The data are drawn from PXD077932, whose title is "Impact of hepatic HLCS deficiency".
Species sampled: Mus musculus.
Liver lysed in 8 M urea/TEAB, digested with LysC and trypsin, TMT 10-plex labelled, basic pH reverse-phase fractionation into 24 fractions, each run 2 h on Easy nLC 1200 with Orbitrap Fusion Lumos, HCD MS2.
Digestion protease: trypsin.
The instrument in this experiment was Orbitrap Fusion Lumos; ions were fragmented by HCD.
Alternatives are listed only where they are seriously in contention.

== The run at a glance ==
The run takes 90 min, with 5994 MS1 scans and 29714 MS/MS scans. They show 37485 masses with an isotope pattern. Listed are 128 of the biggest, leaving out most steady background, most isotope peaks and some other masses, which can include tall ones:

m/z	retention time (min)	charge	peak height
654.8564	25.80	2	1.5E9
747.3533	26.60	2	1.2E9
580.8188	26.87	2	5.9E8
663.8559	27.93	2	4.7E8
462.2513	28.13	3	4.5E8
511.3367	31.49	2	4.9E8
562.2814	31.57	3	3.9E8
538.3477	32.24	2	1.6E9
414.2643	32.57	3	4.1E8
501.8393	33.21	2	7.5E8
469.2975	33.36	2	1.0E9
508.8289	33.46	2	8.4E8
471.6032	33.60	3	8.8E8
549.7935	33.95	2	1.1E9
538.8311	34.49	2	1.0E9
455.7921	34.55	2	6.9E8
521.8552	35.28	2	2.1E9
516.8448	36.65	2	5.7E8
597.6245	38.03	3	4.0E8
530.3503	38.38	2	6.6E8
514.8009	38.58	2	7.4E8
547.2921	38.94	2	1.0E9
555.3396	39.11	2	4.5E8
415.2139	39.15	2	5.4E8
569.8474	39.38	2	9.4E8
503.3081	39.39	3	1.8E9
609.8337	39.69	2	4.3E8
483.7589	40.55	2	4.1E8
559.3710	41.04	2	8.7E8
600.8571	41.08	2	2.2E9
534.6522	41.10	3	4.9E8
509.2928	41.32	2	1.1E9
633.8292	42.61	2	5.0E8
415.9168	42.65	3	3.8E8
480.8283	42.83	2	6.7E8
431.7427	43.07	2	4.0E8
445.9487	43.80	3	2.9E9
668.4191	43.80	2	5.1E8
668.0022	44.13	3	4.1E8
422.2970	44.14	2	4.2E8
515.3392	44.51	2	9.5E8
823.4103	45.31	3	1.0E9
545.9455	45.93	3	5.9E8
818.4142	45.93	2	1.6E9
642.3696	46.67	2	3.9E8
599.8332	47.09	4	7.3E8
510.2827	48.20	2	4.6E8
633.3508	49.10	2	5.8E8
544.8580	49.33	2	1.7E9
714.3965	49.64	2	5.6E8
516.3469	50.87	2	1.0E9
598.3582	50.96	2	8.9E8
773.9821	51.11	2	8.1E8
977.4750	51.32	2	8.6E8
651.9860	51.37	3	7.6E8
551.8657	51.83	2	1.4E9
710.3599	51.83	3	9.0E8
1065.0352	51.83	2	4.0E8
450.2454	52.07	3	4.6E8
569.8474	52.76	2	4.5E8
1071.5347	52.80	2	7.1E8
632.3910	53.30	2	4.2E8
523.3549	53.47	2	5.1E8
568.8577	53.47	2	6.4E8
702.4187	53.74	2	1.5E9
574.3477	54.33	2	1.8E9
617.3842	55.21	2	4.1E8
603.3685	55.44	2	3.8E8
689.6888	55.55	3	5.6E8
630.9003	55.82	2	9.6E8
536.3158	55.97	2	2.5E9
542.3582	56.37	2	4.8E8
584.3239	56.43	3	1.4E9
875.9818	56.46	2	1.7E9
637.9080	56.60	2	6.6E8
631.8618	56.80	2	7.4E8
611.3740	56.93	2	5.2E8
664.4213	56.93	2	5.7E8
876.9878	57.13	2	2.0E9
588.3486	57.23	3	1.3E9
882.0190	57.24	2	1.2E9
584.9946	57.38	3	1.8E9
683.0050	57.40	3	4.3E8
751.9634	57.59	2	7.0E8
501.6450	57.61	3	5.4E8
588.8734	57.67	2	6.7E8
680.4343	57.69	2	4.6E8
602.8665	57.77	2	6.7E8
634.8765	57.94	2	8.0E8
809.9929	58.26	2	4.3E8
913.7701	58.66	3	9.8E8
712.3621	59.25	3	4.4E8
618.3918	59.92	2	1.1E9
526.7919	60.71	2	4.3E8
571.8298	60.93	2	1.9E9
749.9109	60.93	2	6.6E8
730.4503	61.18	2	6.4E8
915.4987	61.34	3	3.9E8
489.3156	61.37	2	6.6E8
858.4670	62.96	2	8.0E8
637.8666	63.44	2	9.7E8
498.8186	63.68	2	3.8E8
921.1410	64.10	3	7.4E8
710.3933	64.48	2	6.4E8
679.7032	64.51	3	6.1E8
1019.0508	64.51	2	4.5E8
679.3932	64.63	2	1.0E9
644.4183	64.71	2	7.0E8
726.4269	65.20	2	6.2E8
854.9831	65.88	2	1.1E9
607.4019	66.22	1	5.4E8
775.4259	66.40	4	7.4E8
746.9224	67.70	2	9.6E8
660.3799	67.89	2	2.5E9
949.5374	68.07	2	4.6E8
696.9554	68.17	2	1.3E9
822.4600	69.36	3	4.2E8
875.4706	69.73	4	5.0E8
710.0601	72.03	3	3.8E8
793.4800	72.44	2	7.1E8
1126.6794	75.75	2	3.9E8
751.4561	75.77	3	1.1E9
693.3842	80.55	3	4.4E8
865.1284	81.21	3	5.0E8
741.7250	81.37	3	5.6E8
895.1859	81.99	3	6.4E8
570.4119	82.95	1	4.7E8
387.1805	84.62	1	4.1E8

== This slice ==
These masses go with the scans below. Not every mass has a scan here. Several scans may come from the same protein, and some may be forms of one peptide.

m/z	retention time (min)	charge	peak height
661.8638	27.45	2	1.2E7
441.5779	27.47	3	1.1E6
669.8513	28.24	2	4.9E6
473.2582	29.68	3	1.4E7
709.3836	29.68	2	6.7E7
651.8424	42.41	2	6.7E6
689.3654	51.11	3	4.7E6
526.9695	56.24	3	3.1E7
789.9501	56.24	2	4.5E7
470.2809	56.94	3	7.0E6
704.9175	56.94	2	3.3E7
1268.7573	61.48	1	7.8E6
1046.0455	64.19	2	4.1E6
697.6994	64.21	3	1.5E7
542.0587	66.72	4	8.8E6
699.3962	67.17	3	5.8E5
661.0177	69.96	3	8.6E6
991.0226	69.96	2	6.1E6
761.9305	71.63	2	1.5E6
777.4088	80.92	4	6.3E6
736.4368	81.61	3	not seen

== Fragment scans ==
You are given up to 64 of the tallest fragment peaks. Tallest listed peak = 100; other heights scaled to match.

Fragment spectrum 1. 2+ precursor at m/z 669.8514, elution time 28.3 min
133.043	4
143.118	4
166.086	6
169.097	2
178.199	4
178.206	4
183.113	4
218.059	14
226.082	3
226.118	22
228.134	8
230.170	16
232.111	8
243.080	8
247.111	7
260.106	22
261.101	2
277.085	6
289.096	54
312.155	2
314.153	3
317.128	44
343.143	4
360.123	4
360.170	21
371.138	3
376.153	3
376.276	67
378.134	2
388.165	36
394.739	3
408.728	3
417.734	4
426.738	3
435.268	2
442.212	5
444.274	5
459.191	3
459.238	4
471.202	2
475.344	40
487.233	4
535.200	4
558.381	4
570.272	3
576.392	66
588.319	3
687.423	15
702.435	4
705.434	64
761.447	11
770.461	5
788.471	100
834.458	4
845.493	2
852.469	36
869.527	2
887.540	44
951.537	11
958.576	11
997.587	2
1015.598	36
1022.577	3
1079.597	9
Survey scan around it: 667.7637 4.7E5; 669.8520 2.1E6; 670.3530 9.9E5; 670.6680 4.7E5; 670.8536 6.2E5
Candidate sequences:
1. VC(cam)GAVM(ox)ETVK(tmt) (99%)
Peak identities:
  133.043 imm(C(cam))
  218.059 int(C(cam)G)
  228.134 int(GAV)
  230.170 whole tag
  232.111 a2
  247.111 int(VM(ox))
  260.106 b2
  277.085 int(M(ox)E)
  289.096 int(C(cam)GA)
  317.128 b3
  360.123 int(M(ox)ET-H2O)
  360.170 a4
  376.153 int(VM(ox)E)
  376.276 y1
  378.134 int(M(ox)ET)
  388.165 b4
  394.739 y5-CH4SO++
  417.734 y5-H2O++
  426.738 y5++
  459.238 a5
  475.344 y2
  487.233 b5
  558.381 y3-H2O
  570.272 b6-CH4SO
  576.392 y3
  687.423 y4-H2O
  705.434 y4
  788.471 y5-CH4SO
  834.458 y5-H2O
  852.469 y5
  887.540 y6-CH4SO
  951.537 y6
  958.576 y7-CH4SO
  1015.598 y8-CH4SO
  1022.577 y7
  1079.597 y8

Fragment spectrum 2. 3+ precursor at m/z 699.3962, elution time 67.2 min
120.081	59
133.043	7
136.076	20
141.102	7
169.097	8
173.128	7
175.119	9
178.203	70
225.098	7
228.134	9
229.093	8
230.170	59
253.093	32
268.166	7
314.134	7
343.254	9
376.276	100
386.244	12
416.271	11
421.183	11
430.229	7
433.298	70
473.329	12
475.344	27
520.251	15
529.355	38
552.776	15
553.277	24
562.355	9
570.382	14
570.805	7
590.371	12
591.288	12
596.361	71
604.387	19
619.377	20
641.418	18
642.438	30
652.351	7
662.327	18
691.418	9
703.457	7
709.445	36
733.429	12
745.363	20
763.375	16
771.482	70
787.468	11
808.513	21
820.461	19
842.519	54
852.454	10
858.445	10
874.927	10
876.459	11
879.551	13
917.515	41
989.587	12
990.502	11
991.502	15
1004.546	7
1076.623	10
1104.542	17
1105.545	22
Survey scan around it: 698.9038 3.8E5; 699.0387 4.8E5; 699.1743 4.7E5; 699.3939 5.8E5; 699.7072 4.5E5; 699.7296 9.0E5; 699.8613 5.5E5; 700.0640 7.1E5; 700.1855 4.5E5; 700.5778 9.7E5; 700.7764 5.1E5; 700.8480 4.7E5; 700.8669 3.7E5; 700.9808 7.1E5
Candidate sequences:
1. DHPAVAATLNNLAVLYGK(tmt) (99%)
Peak identities:
  136.076 imm(Y)
  225.098 a2
  230.170 whole tag
  253.093 b2
  268.166 int(PAV)
  376.276 y1
  416.271 y2-NH3
  421.183 b4
  433.298 y2
  520.251 b5
  552.776 b11++
  591.288 b6
  596.361 y3
  662.327 b7
  709.445 y4
  745.363 b8-H2O
  763.375 b8
  808.513 y5
  858.445 b9-H2O
  876.459 b9
  879.551 y6
  990.502 b10
  1104.542 b11
  1105.545 b11 M+1

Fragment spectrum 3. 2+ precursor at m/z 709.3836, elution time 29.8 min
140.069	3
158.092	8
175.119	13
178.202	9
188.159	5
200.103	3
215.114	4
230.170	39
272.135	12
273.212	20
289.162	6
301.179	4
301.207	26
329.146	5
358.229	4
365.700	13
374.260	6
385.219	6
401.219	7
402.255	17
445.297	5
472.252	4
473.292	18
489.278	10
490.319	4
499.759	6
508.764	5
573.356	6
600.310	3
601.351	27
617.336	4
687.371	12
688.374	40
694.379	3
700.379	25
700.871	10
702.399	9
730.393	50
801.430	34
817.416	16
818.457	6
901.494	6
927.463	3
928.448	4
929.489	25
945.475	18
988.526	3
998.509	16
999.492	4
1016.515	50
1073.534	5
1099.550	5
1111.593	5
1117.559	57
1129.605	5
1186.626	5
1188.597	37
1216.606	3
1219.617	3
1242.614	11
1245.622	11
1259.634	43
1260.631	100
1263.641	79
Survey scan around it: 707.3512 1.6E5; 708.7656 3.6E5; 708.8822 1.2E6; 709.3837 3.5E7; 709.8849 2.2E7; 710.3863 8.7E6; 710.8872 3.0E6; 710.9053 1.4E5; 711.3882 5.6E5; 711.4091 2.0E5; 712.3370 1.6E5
Candidate sequences:
1. (tmt)-ATAQEAQSLGGR (99%)
Peak identities:
  158.092 y1-NH3
  175.119 y1
  200.103 int(AQ)
  215.114 y2-NH3
  230.170 whole tag
  272.135 y3-NH3
  273.212 a1
  289.162 y3
  301.207 b1
  329.146 int(AQE)
  374.260 a2
  385.219 y4-NH3
  402.255 b2
  445.297 a3
  472.252 y5-NH3
  473.292 b3
  489.278 y5
  499.759 y10-H2O++
  508.764 y10++
  573.356 a4
  600.310 y6-NH3
  601.351 b4
  617.336 y6
  688.374 y7
  700.379 precursor-H2O++
  700.871 precursor-NH3++
  702.399 a5
  730.393 b5
  801.430 b6
  817.416 y8
  901.494 a7
  927.463 y9-H2O
  928.448 y9-NH3
  929.489 b7
  945.475 y9
  988.526 a8
  998.509 b8-H2O
  999.492 b8-NH3
  1016.515 b8
  1099.550 y11-H2O
  1111.593 b9-H2O
  1117.559 y11
  1129.605 b9
  1186.626 b10

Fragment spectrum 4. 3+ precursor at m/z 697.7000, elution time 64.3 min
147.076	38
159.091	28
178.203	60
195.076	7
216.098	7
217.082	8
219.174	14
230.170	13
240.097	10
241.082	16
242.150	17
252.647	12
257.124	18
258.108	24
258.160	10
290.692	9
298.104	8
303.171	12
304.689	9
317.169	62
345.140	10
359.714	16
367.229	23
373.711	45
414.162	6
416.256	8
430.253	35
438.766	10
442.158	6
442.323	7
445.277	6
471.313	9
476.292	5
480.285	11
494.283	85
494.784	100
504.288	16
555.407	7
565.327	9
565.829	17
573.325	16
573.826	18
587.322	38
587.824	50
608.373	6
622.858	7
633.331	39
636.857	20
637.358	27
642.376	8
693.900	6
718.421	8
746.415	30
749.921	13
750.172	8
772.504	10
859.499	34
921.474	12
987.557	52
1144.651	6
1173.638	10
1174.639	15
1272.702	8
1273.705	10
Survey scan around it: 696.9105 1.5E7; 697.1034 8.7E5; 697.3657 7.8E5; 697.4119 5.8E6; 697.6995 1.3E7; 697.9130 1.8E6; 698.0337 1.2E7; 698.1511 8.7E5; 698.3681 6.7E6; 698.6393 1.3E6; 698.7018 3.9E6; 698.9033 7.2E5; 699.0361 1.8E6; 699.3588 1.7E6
Candidate sequences:
1. (tmt)-HHEILQWVLQTDSQQ (99%)
Peak identities:
  147.076 y1
  159.091 imm(W)
  216.098 int(SQ)
  217.082 int(TD)
  230.170 whole tag
  242.150 int(LQ)
  252.647 b2++
  257.124 y2-H2O
  258.108 y2-NH3
  317.169 b3++
  345.140 y3-NH3
  367.229 b1
  373.711 b4++
  430.253 b5++
  476.292 a2
  494.283 b6++
  494.784 b6++ M+1
  504.288 b2
  587.322 b7++
  587.824 b7++ M+1
  633.331 b3
  636.857 b8++
  637.358 b8++ M+1
  718.421 a4
  746.415 b4
  859.499 b5
  987.557 b6
  1173.638 b7
  1272.702 b8
  1273.705 b8 M+1

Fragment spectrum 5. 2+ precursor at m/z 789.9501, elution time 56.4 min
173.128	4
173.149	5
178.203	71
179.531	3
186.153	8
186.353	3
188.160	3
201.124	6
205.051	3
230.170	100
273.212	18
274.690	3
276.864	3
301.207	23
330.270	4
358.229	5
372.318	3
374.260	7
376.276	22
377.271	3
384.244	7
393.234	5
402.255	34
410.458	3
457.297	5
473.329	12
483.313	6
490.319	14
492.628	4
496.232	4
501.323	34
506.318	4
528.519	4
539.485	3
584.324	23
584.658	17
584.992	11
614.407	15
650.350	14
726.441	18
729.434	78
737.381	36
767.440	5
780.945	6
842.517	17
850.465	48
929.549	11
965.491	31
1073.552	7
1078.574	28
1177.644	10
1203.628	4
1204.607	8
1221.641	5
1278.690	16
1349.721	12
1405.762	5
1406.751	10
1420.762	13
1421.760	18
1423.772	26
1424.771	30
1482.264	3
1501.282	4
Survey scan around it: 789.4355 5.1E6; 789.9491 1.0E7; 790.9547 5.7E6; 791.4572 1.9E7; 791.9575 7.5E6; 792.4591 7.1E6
Candidate sequences:
1. (tmt)-ATVLDLSC(cam)NK(tmt) (99%)
Peak identities:
  173.128 int(TV-CO)
  201.124 int(TV)
  230.170 whole tag
  273.212 a1
  301.207 b1
  374.260 a2
  376.276 y1
  384.244 b2-H2O
  402.255 b2
  473.329 a3
  483.313 b3-H2O
  490.319 y2
  501.323 b3
  614.407 b4
  650.350 y3
  729.434 b5
  737.381 y4
  780.945 precursor-H2O++
  842.517 b6
  850.465 y5
  929.549 b7
  965.491 y6
  1078.574 y7
  1177.644 y8
  1203.628 b9
  1278.690 y9

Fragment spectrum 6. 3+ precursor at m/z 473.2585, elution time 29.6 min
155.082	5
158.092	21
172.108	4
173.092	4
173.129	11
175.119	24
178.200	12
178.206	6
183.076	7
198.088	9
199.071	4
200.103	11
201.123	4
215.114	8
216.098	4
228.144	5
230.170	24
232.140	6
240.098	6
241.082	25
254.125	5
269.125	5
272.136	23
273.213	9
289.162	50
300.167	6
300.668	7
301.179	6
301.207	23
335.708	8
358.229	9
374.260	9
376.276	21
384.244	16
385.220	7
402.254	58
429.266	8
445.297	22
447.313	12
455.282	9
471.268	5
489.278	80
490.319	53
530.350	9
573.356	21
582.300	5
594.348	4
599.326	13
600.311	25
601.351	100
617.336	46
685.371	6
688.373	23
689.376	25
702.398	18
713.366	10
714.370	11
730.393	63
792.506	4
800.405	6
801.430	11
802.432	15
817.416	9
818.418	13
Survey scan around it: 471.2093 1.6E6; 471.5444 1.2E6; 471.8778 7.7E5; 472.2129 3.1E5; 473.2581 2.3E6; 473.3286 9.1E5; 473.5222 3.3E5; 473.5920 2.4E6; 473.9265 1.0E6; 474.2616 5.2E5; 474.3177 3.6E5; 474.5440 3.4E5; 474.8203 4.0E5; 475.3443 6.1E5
Same neutral mass as scan 3, at another charge and at about the same time. The peaks in common include scan 3's b5, b6, y1, y3, y5, y6, y7 and y8.
Candidate sequences:
1. (tmt)-ATAQEAQSLGGR (99%)
Peak identities:
  155.082 int(TA-H2O)
  158.092 y1-NH3
  172.108 int(AQ-CO)
  173.092 int(TA)
  173.129 int(SL-CO)
  175.119 y1
  198.088 int(QS-H2O)
  200.103 int(AQ)
  201.123 int(SL)
  215.114 y2-NH3
  216.098 int(QS)
  230.170 whole tag
  232.140 y2
  272.136 y3-NH3
  273.213 a1
  289.162 y3
  300.167 y6-H2O++
  301.207 b1
  374.260 a2
  384.244 b2-H2O
  385.220 y4-NH3
  402.254 b2
  445.297 a3
  455.282 b3-H2O
  471.268 y5-H2O
  489.278 y5
  573.356 a4
  599.326 y6-H2O
  600.311 y6-NH3
  601.351 b4
  617.336 y6
  688.373 y7
  702.398 a5
  713.366 b5-NH3
  730.393 b5
  801.430 b6
  817.416 y8

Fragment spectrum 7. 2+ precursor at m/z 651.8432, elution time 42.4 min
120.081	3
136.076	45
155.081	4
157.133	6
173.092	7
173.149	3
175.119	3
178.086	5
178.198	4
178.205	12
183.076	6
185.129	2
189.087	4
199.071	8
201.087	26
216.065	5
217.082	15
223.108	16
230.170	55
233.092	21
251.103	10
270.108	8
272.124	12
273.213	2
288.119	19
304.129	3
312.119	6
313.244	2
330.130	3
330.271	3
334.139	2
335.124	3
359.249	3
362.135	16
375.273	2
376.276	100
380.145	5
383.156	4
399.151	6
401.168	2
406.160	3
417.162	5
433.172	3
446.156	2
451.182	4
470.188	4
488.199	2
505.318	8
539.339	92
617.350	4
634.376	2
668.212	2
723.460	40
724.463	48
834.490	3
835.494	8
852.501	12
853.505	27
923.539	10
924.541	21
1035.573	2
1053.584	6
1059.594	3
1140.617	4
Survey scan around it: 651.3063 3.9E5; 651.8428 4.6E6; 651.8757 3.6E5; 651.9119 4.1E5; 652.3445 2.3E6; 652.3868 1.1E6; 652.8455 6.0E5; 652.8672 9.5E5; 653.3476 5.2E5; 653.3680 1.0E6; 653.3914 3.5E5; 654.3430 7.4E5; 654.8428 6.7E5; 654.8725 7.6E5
Candidate sequences:
1. YSEAEALYK(tmt) (99%)
Peak identities:
  136.076 imm(Y)
  157.133 int(AL-CO)
  173.092 int(EA-CO)
  183.076 int(EA-H2O)
  185.129 int(AL)
  189.087 int(SE-CO)
  199.071 int(SE-H2O)
  201.087 int(EA)
  217.082 int(SE)
  223.108 a2
  230.170 whole tag
  233.092 b2-H2O
  251.103 b2
  270.108 int(SEA-H2O)
  272.124 int(AEA)
  288.119 int(SEA)
  312.119 int(EAE-H2O)
  330.130 int(EAE)
  359.249 y1-NH3
  362.135 b3-H2O
  376.276 y1
  380.145 b3
  401.168 int(EAEA)
  417.162 int(SEAE)
  433.172 b4-H2O
  451.182 b4
  539.339 y2
  723.460 y4
  834.490 y5-H2O
  852.501 y5
  923.539 y6

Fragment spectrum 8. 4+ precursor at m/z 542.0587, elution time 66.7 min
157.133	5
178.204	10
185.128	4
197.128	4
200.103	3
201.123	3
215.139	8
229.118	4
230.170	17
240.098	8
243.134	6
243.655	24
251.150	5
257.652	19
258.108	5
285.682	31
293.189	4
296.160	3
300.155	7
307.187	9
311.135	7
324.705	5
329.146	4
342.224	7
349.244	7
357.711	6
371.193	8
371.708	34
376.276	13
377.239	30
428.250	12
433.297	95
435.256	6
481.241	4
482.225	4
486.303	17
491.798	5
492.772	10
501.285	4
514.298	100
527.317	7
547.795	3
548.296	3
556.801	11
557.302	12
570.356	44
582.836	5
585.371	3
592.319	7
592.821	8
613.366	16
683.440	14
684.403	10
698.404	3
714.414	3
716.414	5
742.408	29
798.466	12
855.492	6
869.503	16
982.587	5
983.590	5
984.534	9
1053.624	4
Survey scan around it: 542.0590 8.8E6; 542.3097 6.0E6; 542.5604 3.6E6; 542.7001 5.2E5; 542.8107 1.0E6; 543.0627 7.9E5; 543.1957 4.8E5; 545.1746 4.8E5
Candidate sequences:
1. (tmt)-FHVELEQALADLHGK(tmt) (99%)
Peak identities:
  157.133 int(AL-CO)
  185.128 int(AL)
  200.103 int(QA)
  201.123 int(VE-CO)
  215.139 int(EL-CO)
  229.118 int(VE)
  230.170 whole tag
  240.098 int(EQ-H2O)
  243.134 int(EL)
  251.150 int(LH)
  257.652 b2++
  258.108 int(EQ)
  285.682 y3++
  300.155 int(LAD)
  307.187 b3++
  311.135 int(EQA-H2O)
  329.146 int(EQA)
  342.224 y4++
  349.244 a1
  371.193 int(LEQ)
  371.708 b4++
  376.276 y1
  377.239 b1
  428.250 b5++
  433.297 y2
  435.256 y6++
  486.303 a2
  491.798 y7++
  492.772 b6++
  514.298 b2
  527.317 y8++
  547.795 b7-H2O++
  548.296 b7-H2O++ M+1
  556.801 b7++
  557.302 b7++ M+1
  570.356 y3
  582.836 y9-NH3++
  585.371 a3
  592.319 b8++
  592.821 b8++ M+1
  613.366 b3
  683.440 y4
  714.414 a4
  742.408 b4
  798.466 y5
  855.492 b5
  869.503 y6
  982.587 y7
  983.590 y7 M+1
  984.534 b6
  1053.624 y8

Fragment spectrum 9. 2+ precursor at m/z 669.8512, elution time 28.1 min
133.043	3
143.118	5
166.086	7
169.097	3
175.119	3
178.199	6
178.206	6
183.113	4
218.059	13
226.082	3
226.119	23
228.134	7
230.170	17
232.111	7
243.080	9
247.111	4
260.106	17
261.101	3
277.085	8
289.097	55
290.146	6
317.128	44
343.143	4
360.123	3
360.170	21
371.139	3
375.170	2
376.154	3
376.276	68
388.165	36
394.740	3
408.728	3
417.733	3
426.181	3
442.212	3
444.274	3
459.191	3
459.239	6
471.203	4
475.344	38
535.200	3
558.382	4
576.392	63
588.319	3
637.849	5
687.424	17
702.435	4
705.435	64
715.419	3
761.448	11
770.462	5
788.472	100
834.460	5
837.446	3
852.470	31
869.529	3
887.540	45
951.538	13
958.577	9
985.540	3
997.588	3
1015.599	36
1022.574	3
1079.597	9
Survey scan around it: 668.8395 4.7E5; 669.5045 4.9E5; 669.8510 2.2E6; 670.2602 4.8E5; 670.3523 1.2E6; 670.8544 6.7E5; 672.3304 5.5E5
Same precursor as scan 1 and at about the same time. Recurring here: that scan's y1, y2, y3, y4, y5, y6, y7 and y8.
Candidate sequences:
1. VC(cam)GAVM(ox)ETVK(tmt) (99%)
Peak identities:
  133.043 imm(C(cam))
  218.059 int(C(cam)G)
  228.134 int(GAV)
  230.170 whole tag
  232.111 a2
  247.111 int(VM(ox))
  260.106 b2
  277.085 int(M(ox)E)
  289.097 int(C(cam)GA)
  317.128 b3
  360.170 a4
  375.170 int(GAVM(ox))
  376.154 int(VM(ox)E)
  376.276 y1
  388.165 b4
  417.733 y5-H2O++
  475.344 y2
  558.382 y3-H2O
  576.392 y3
  637.849 precursor-CH4SO++
  687.424 y4-H2O
  705.435 y4
  788.472 y5-CH4SO
  834.460 y5-H2O
  852.470 y5
  887.540 y6-CH4SO
  951.538 y6
  958.577 y7-CH4SO
  1015.599 y8-CH4SO
  1022.574 y7
  1079.597 y8

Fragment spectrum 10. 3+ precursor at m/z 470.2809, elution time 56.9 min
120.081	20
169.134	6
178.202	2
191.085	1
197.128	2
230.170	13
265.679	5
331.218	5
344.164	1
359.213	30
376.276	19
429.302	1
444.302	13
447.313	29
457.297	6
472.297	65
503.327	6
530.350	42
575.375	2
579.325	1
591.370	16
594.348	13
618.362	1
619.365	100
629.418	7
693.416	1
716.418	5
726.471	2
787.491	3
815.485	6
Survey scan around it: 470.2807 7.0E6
Candidate sequences:
1. (tmt)-EIFPVM(ox)AK(tmt) (99%)
Peak identities:
  120.081 imm(F)
  169.134 int(PV-CO)
  197.128 int(PV)
  230.170 whole tag
  331.218 a1
  344.164 int(PVM(ox))
  359.213 b1
  376.276 y1
  429.302 y2-H2O
  444.302 a2
  447.313 y2
  472.297 b2
  530.350 y3-CH4SO
  591.370 a3
  594.348 y3
  619.365 b3
  629.418 y4-CH4SO
  693.416 y4
  716.418 b4
  726.471 y5-CH4SO
  787.491 a5
  815.485 b5

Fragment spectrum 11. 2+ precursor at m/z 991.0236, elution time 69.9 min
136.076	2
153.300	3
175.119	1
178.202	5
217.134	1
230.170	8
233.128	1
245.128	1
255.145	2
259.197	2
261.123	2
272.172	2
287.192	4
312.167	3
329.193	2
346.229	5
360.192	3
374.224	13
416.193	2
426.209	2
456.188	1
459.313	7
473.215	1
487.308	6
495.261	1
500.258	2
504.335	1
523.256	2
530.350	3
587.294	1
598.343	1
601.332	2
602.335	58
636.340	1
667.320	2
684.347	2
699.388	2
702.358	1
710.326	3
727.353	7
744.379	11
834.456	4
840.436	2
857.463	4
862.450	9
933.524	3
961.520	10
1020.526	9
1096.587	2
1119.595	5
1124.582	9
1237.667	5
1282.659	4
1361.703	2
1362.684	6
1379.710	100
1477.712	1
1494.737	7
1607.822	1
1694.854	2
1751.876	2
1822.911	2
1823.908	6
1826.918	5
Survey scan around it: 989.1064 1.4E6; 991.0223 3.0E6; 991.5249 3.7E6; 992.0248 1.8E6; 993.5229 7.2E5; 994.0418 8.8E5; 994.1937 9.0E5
Candidate sequences:
1. (tmt)-GSIDPYVYLPFGNGPR (99%)
Peak identities:
  136.076 imm(Y)
  175.119 y1
  217.134 int(PF-CO)
  230.170 whole tag
  233.128 int(PY-CO)
  245.128 int(PF)
  255.145 y2-NH3
  259.197 a1
  261.123 int(PY)
  272.172 y2
  287.192 b1
  312.167 y3-NH3
  329.193 y3
  346.229 a2
  360.192 int(PYV)
  374.224 b2
  416.193 int(PFGN)
  426.209 y4-NH3
  459.313 a3
  473.215 int(PFGNG)
  487.308 b3
  500.258 y5
  523.256 int(PYVY)
  602.335 b4
  636.340 int(PYVYL)
  699.388 b5
  727.353 y7-NH3
  744.379 y7
  834.456 a6
  840.436 y8-NH3
  857.463 y8
  862.450 b6
  933.524 a7
  961.520 b7
  1020.526 y9
  1096.587 a8
  1119.595 y10
  1124.582 b8
  1237.667 b9
  1282.659 y11
  1362.684 y12-NH3
  1379.710 y12
  1477.712 y13-NH3
  1494.737 y13
  1607.822 y14
  1694.854 y15

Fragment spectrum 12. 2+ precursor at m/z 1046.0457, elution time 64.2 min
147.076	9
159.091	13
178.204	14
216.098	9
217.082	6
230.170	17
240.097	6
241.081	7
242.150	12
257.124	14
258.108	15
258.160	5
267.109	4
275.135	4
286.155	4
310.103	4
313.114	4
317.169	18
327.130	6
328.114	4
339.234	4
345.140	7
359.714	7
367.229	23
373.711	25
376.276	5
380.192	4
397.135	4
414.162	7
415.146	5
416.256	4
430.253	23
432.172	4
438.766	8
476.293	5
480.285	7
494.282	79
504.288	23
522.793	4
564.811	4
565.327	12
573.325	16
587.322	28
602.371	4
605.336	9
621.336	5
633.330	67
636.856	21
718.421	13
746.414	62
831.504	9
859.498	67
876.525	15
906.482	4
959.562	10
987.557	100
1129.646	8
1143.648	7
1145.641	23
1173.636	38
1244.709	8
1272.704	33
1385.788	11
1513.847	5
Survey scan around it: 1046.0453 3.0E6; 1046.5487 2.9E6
The same neutral mass as scan 4, in a different charge state and at about the same time. Recurring here: scan 4's b4, b5, b6, b7, b7++, b8, b8++ and y1.
Candidate sequences:
1. (tmt)-HHEILQWVLQTDSQQ (99%)
Peak identities:
  147.076 y1
  159.091 imm(W)
  216.098 int(SQ)
  217.082 int(TD)
  230.170 whole tag
  242.150 int(LQ)
  257.124 y2-H2O
  258.108 y2-NH3
  258.160 int(WV-CO)
  267.109 int(HE)
  275.135 y2
  286.155 int(WV)
  339.234 a1
  345.140 y3-NH3
  367.229 b1
  380.192 int(HEI)
  432.172 int(QTDS)
  476.293 a2
  504.288 b2
  587.322 b7++
  605.336 a3
  633.330 b3
  636.856 b8++
  718.421 a4
  746.414 b4
  831.504 a5
  859.498 b5
  959.562 a6
  987.557 b6
  1145.641 a7
  1173.636 b7
  1244.709 a8
  1272.704 b8
  1385.788 b9
  1513.847 b10

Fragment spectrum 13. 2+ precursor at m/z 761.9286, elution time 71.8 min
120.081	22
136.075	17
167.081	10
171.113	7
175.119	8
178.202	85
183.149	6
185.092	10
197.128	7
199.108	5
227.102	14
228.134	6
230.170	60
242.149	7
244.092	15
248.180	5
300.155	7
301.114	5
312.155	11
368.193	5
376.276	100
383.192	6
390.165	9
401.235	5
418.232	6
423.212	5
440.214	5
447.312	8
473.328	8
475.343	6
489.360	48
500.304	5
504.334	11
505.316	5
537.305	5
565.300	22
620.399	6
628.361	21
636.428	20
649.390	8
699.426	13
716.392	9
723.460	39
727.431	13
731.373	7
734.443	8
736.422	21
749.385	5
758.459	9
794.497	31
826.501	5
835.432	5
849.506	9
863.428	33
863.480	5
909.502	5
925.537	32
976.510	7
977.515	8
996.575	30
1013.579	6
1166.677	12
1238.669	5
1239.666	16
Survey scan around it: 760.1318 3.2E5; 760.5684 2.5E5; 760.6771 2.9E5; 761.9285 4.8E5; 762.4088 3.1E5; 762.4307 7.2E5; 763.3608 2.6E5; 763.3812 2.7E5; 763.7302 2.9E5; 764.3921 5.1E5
Candidate sequences:
1. GGELGLAMASFLK(tmt) (99%)
Peak identities:
  120.081 imm(F)
  230.170 whole tag
  242.149 int(GLA)
  244.092 b3
  300.155 int(GEL)
  376.276 y1
  489.360 y2
  636.428 y3
  723.460 y4
  794.497 y5
  925.537 y6
  996.575 y7
  1166.677 y9

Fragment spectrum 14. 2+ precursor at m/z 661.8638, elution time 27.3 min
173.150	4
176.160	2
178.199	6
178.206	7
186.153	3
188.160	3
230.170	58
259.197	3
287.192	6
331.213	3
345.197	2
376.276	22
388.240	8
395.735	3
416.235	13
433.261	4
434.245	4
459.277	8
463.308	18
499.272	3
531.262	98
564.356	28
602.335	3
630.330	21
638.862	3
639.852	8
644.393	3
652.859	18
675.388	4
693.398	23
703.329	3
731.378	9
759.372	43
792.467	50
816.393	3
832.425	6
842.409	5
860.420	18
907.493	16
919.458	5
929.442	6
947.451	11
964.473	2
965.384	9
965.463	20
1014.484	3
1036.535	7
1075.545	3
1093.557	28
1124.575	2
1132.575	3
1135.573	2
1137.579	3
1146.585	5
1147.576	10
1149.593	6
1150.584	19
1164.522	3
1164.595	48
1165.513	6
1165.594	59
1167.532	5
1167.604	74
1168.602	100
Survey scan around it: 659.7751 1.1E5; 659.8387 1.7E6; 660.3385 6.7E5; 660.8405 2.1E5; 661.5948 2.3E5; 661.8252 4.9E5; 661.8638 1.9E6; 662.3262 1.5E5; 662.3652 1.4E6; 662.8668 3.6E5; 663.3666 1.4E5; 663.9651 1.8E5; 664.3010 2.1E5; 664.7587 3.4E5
Candidate sequences:
1. (tmt)-GEDVETSK(tmt) (99%)
Peak identities:
  230.170 whole tag
  259.197 a1
  287.192 b1
  376.276 y1
  388.240 a2
  416.235 b2
  463.308 y2
  531.262 b3
  564.356 y3
  602.335 a4
  630.330 b4
  652.859 precursor-H2O++
  675.388 y4-H2O
  693.398 y4
  731.378 a5
  759.372 b5
  792.467 y5
  832.425 a6
  842.409 b6-H2O
  860.420 b6
  907.493 y6
  919.458 a7
  929.442 b7-H2O
  947.451 b7
  1036.535 y7

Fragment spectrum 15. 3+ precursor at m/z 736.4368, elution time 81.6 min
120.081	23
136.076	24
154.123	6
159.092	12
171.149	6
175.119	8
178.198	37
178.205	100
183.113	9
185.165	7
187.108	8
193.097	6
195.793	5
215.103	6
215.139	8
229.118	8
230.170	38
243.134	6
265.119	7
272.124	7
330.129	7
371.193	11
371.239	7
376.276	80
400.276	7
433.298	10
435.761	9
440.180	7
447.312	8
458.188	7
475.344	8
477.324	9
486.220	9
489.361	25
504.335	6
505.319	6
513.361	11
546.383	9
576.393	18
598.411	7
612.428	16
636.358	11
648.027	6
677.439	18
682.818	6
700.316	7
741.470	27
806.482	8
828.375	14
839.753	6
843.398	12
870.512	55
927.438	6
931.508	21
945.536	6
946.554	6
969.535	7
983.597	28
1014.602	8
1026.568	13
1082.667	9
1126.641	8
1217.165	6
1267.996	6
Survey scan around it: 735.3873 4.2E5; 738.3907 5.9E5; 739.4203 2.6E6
Candidate sequences:
1. (tmt)-VAIVEELVVGYETSLK(tmt) (99%)
Peak identities:
  136.076 imm(Y)
  215.139 int(EL-CO)
  229.118 int(VE)
  230.170 whole tag
  243.134 int(EL)
  376.276 y1
  400.276 b2
  489.361 y2
  513.361 b3
  576.393 y3
  612.428 b4
  677.439 y4
  741.470 b5
  806.482 y5
  870.512 b6
  983.597 b7
  1026.568 y7
  1082.667 b8

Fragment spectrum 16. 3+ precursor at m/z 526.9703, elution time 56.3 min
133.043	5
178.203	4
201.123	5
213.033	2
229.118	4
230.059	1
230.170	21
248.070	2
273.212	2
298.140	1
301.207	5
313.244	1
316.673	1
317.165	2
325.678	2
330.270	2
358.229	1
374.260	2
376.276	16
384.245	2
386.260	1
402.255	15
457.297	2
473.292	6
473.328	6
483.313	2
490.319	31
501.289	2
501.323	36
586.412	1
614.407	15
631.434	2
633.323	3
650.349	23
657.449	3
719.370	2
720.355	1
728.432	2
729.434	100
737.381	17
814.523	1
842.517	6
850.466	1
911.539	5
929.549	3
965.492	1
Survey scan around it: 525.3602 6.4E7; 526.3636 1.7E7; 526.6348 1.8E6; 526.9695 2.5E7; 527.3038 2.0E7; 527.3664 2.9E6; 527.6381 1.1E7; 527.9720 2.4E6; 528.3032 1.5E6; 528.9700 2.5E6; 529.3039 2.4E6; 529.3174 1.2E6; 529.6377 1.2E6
The same neutral mass as scan 5, in a different charge state and at about the same time. Recurring here: that scan's b6, b7, y1, y2, y3, y4, y5 and y6.
Candidate sequences:
1. (tmt)-ATVLDLSC(cam)NK(tmt) (99%)
Peak identities:
  133.043 imm(C(cam))
  201.123 int(TV)
  229.118 int(LD)
  230.059 int(SC(cam)-H2O)
  230.170 whole tag
  248.070 int(SC(cam))
  273.212 a1
  301.207 b1
  317.165 y3-NH3++
  325.678 y3++
  374.260 a2
  376.276 y1
  384.245 b2-H2O
  402.255 b2
  473.292 y2-NH3
  473.328 a3
  483.313 b3-H2O
  490.319 y2
  501.323 b3
  586.412 a4
  614.407 b4
  633.323 y3-NH3
  650.349 y3
  719.370 y4-H2O
  720.355 y4-NH3
  729.434 b5
  737.381 y4
  814.523 a6
  842.517 b6
  850.466 y5
  911.539 b7-H2O
  929.549 b7
  965.492 y6

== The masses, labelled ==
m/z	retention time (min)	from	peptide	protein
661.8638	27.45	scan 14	(tmt)-GEDVETSK(tmt)	Edf1
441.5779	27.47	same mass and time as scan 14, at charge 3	(tmt)-GEDVETSK(tmt)	Edf1
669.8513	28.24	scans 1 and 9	VC(cam)GAVM(ox)ETVK(tmt)	Alas1
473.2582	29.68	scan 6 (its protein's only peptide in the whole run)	(tmt)-ATAQEAQSLGGR	Dhrs1 (rests on one peptide)
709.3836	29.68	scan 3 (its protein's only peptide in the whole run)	(tmt)-ATAQEAQSLGGR	Dhrs1 (rests on one peptide)
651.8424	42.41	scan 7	YSEAEALYK(tmt)	Klc4
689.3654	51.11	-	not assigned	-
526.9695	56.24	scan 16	(tmt)-ATVLDLSC(cam)NK(tmt)	Lrrc59
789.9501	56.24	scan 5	(tmt)-ATVLDLSC(cam)NK(tmt)	Lrrc59
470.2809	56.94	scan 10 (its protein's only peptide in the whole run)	(tmt)-EIFPVM(ox)AK(tmt)	Gmppb (rests on one peptide)
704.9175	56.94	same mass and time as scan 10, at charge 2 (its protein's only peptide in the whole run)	(tmt)-EIFPVM(ox)AK(tmt)	Gmppb (rests on one peptide)
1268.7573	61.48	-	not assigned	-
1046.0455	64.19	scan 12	(tmt)-HHEILQWVLQTDSQQ	Lrrc59
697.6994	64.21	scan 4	(tmt)-HHEILQWVLQTDSQQ	Lrrc59
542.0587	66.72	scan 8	(tmt)-FHVELEQALADLHGK(tmt)	Alas1
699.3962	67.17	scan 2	DHPAVAATLNNLAVLYGK(tmt)	Klc4 (or a close relative)
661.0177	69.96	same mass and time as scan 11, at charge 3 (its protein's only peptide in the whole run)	(tmt)-GSIDPYVYLPFGNGPR	Cyp3a11 (or a close relative) (rests on one peptide)
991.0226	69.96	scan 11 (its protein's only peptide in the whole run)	(tmt)-GSIDPYVYLPFGNGPR	Cyp3a11 (or a close relative) (rests on one peptide)
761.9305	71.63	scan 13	GGELGLAMASFLK(tmt)	Acot1 (or a close relative)
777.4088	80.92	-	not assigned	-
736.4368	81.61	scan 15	(tmt)-VAIVEELVVGYETSLK(tmt)	Naa15

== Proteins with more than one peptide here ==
- Scans 1, 8 and 9: 2 peptides of 5-aminolevulinate synthase, non-specific, mitochondrial (Alas1, Q8VC19). These scans cover residues 264-273 and 291-305 of its 642 residues.
- Scans 2 and 7: 2 peptides of Kinesin light chain 4 (Klc4, Q9DBS5). These scans cover residues 290-307 and 395-403 of its 619 residues. 1 of the peptides could also come from a close relative.
- Scans 4, 5, 12 and 16: 2 peptides of Leucine-rich repeat-containing protein 59 (Lrrc59, Q922Q8). These scans cover residues 41-50 and 293-307 of its 307 residues.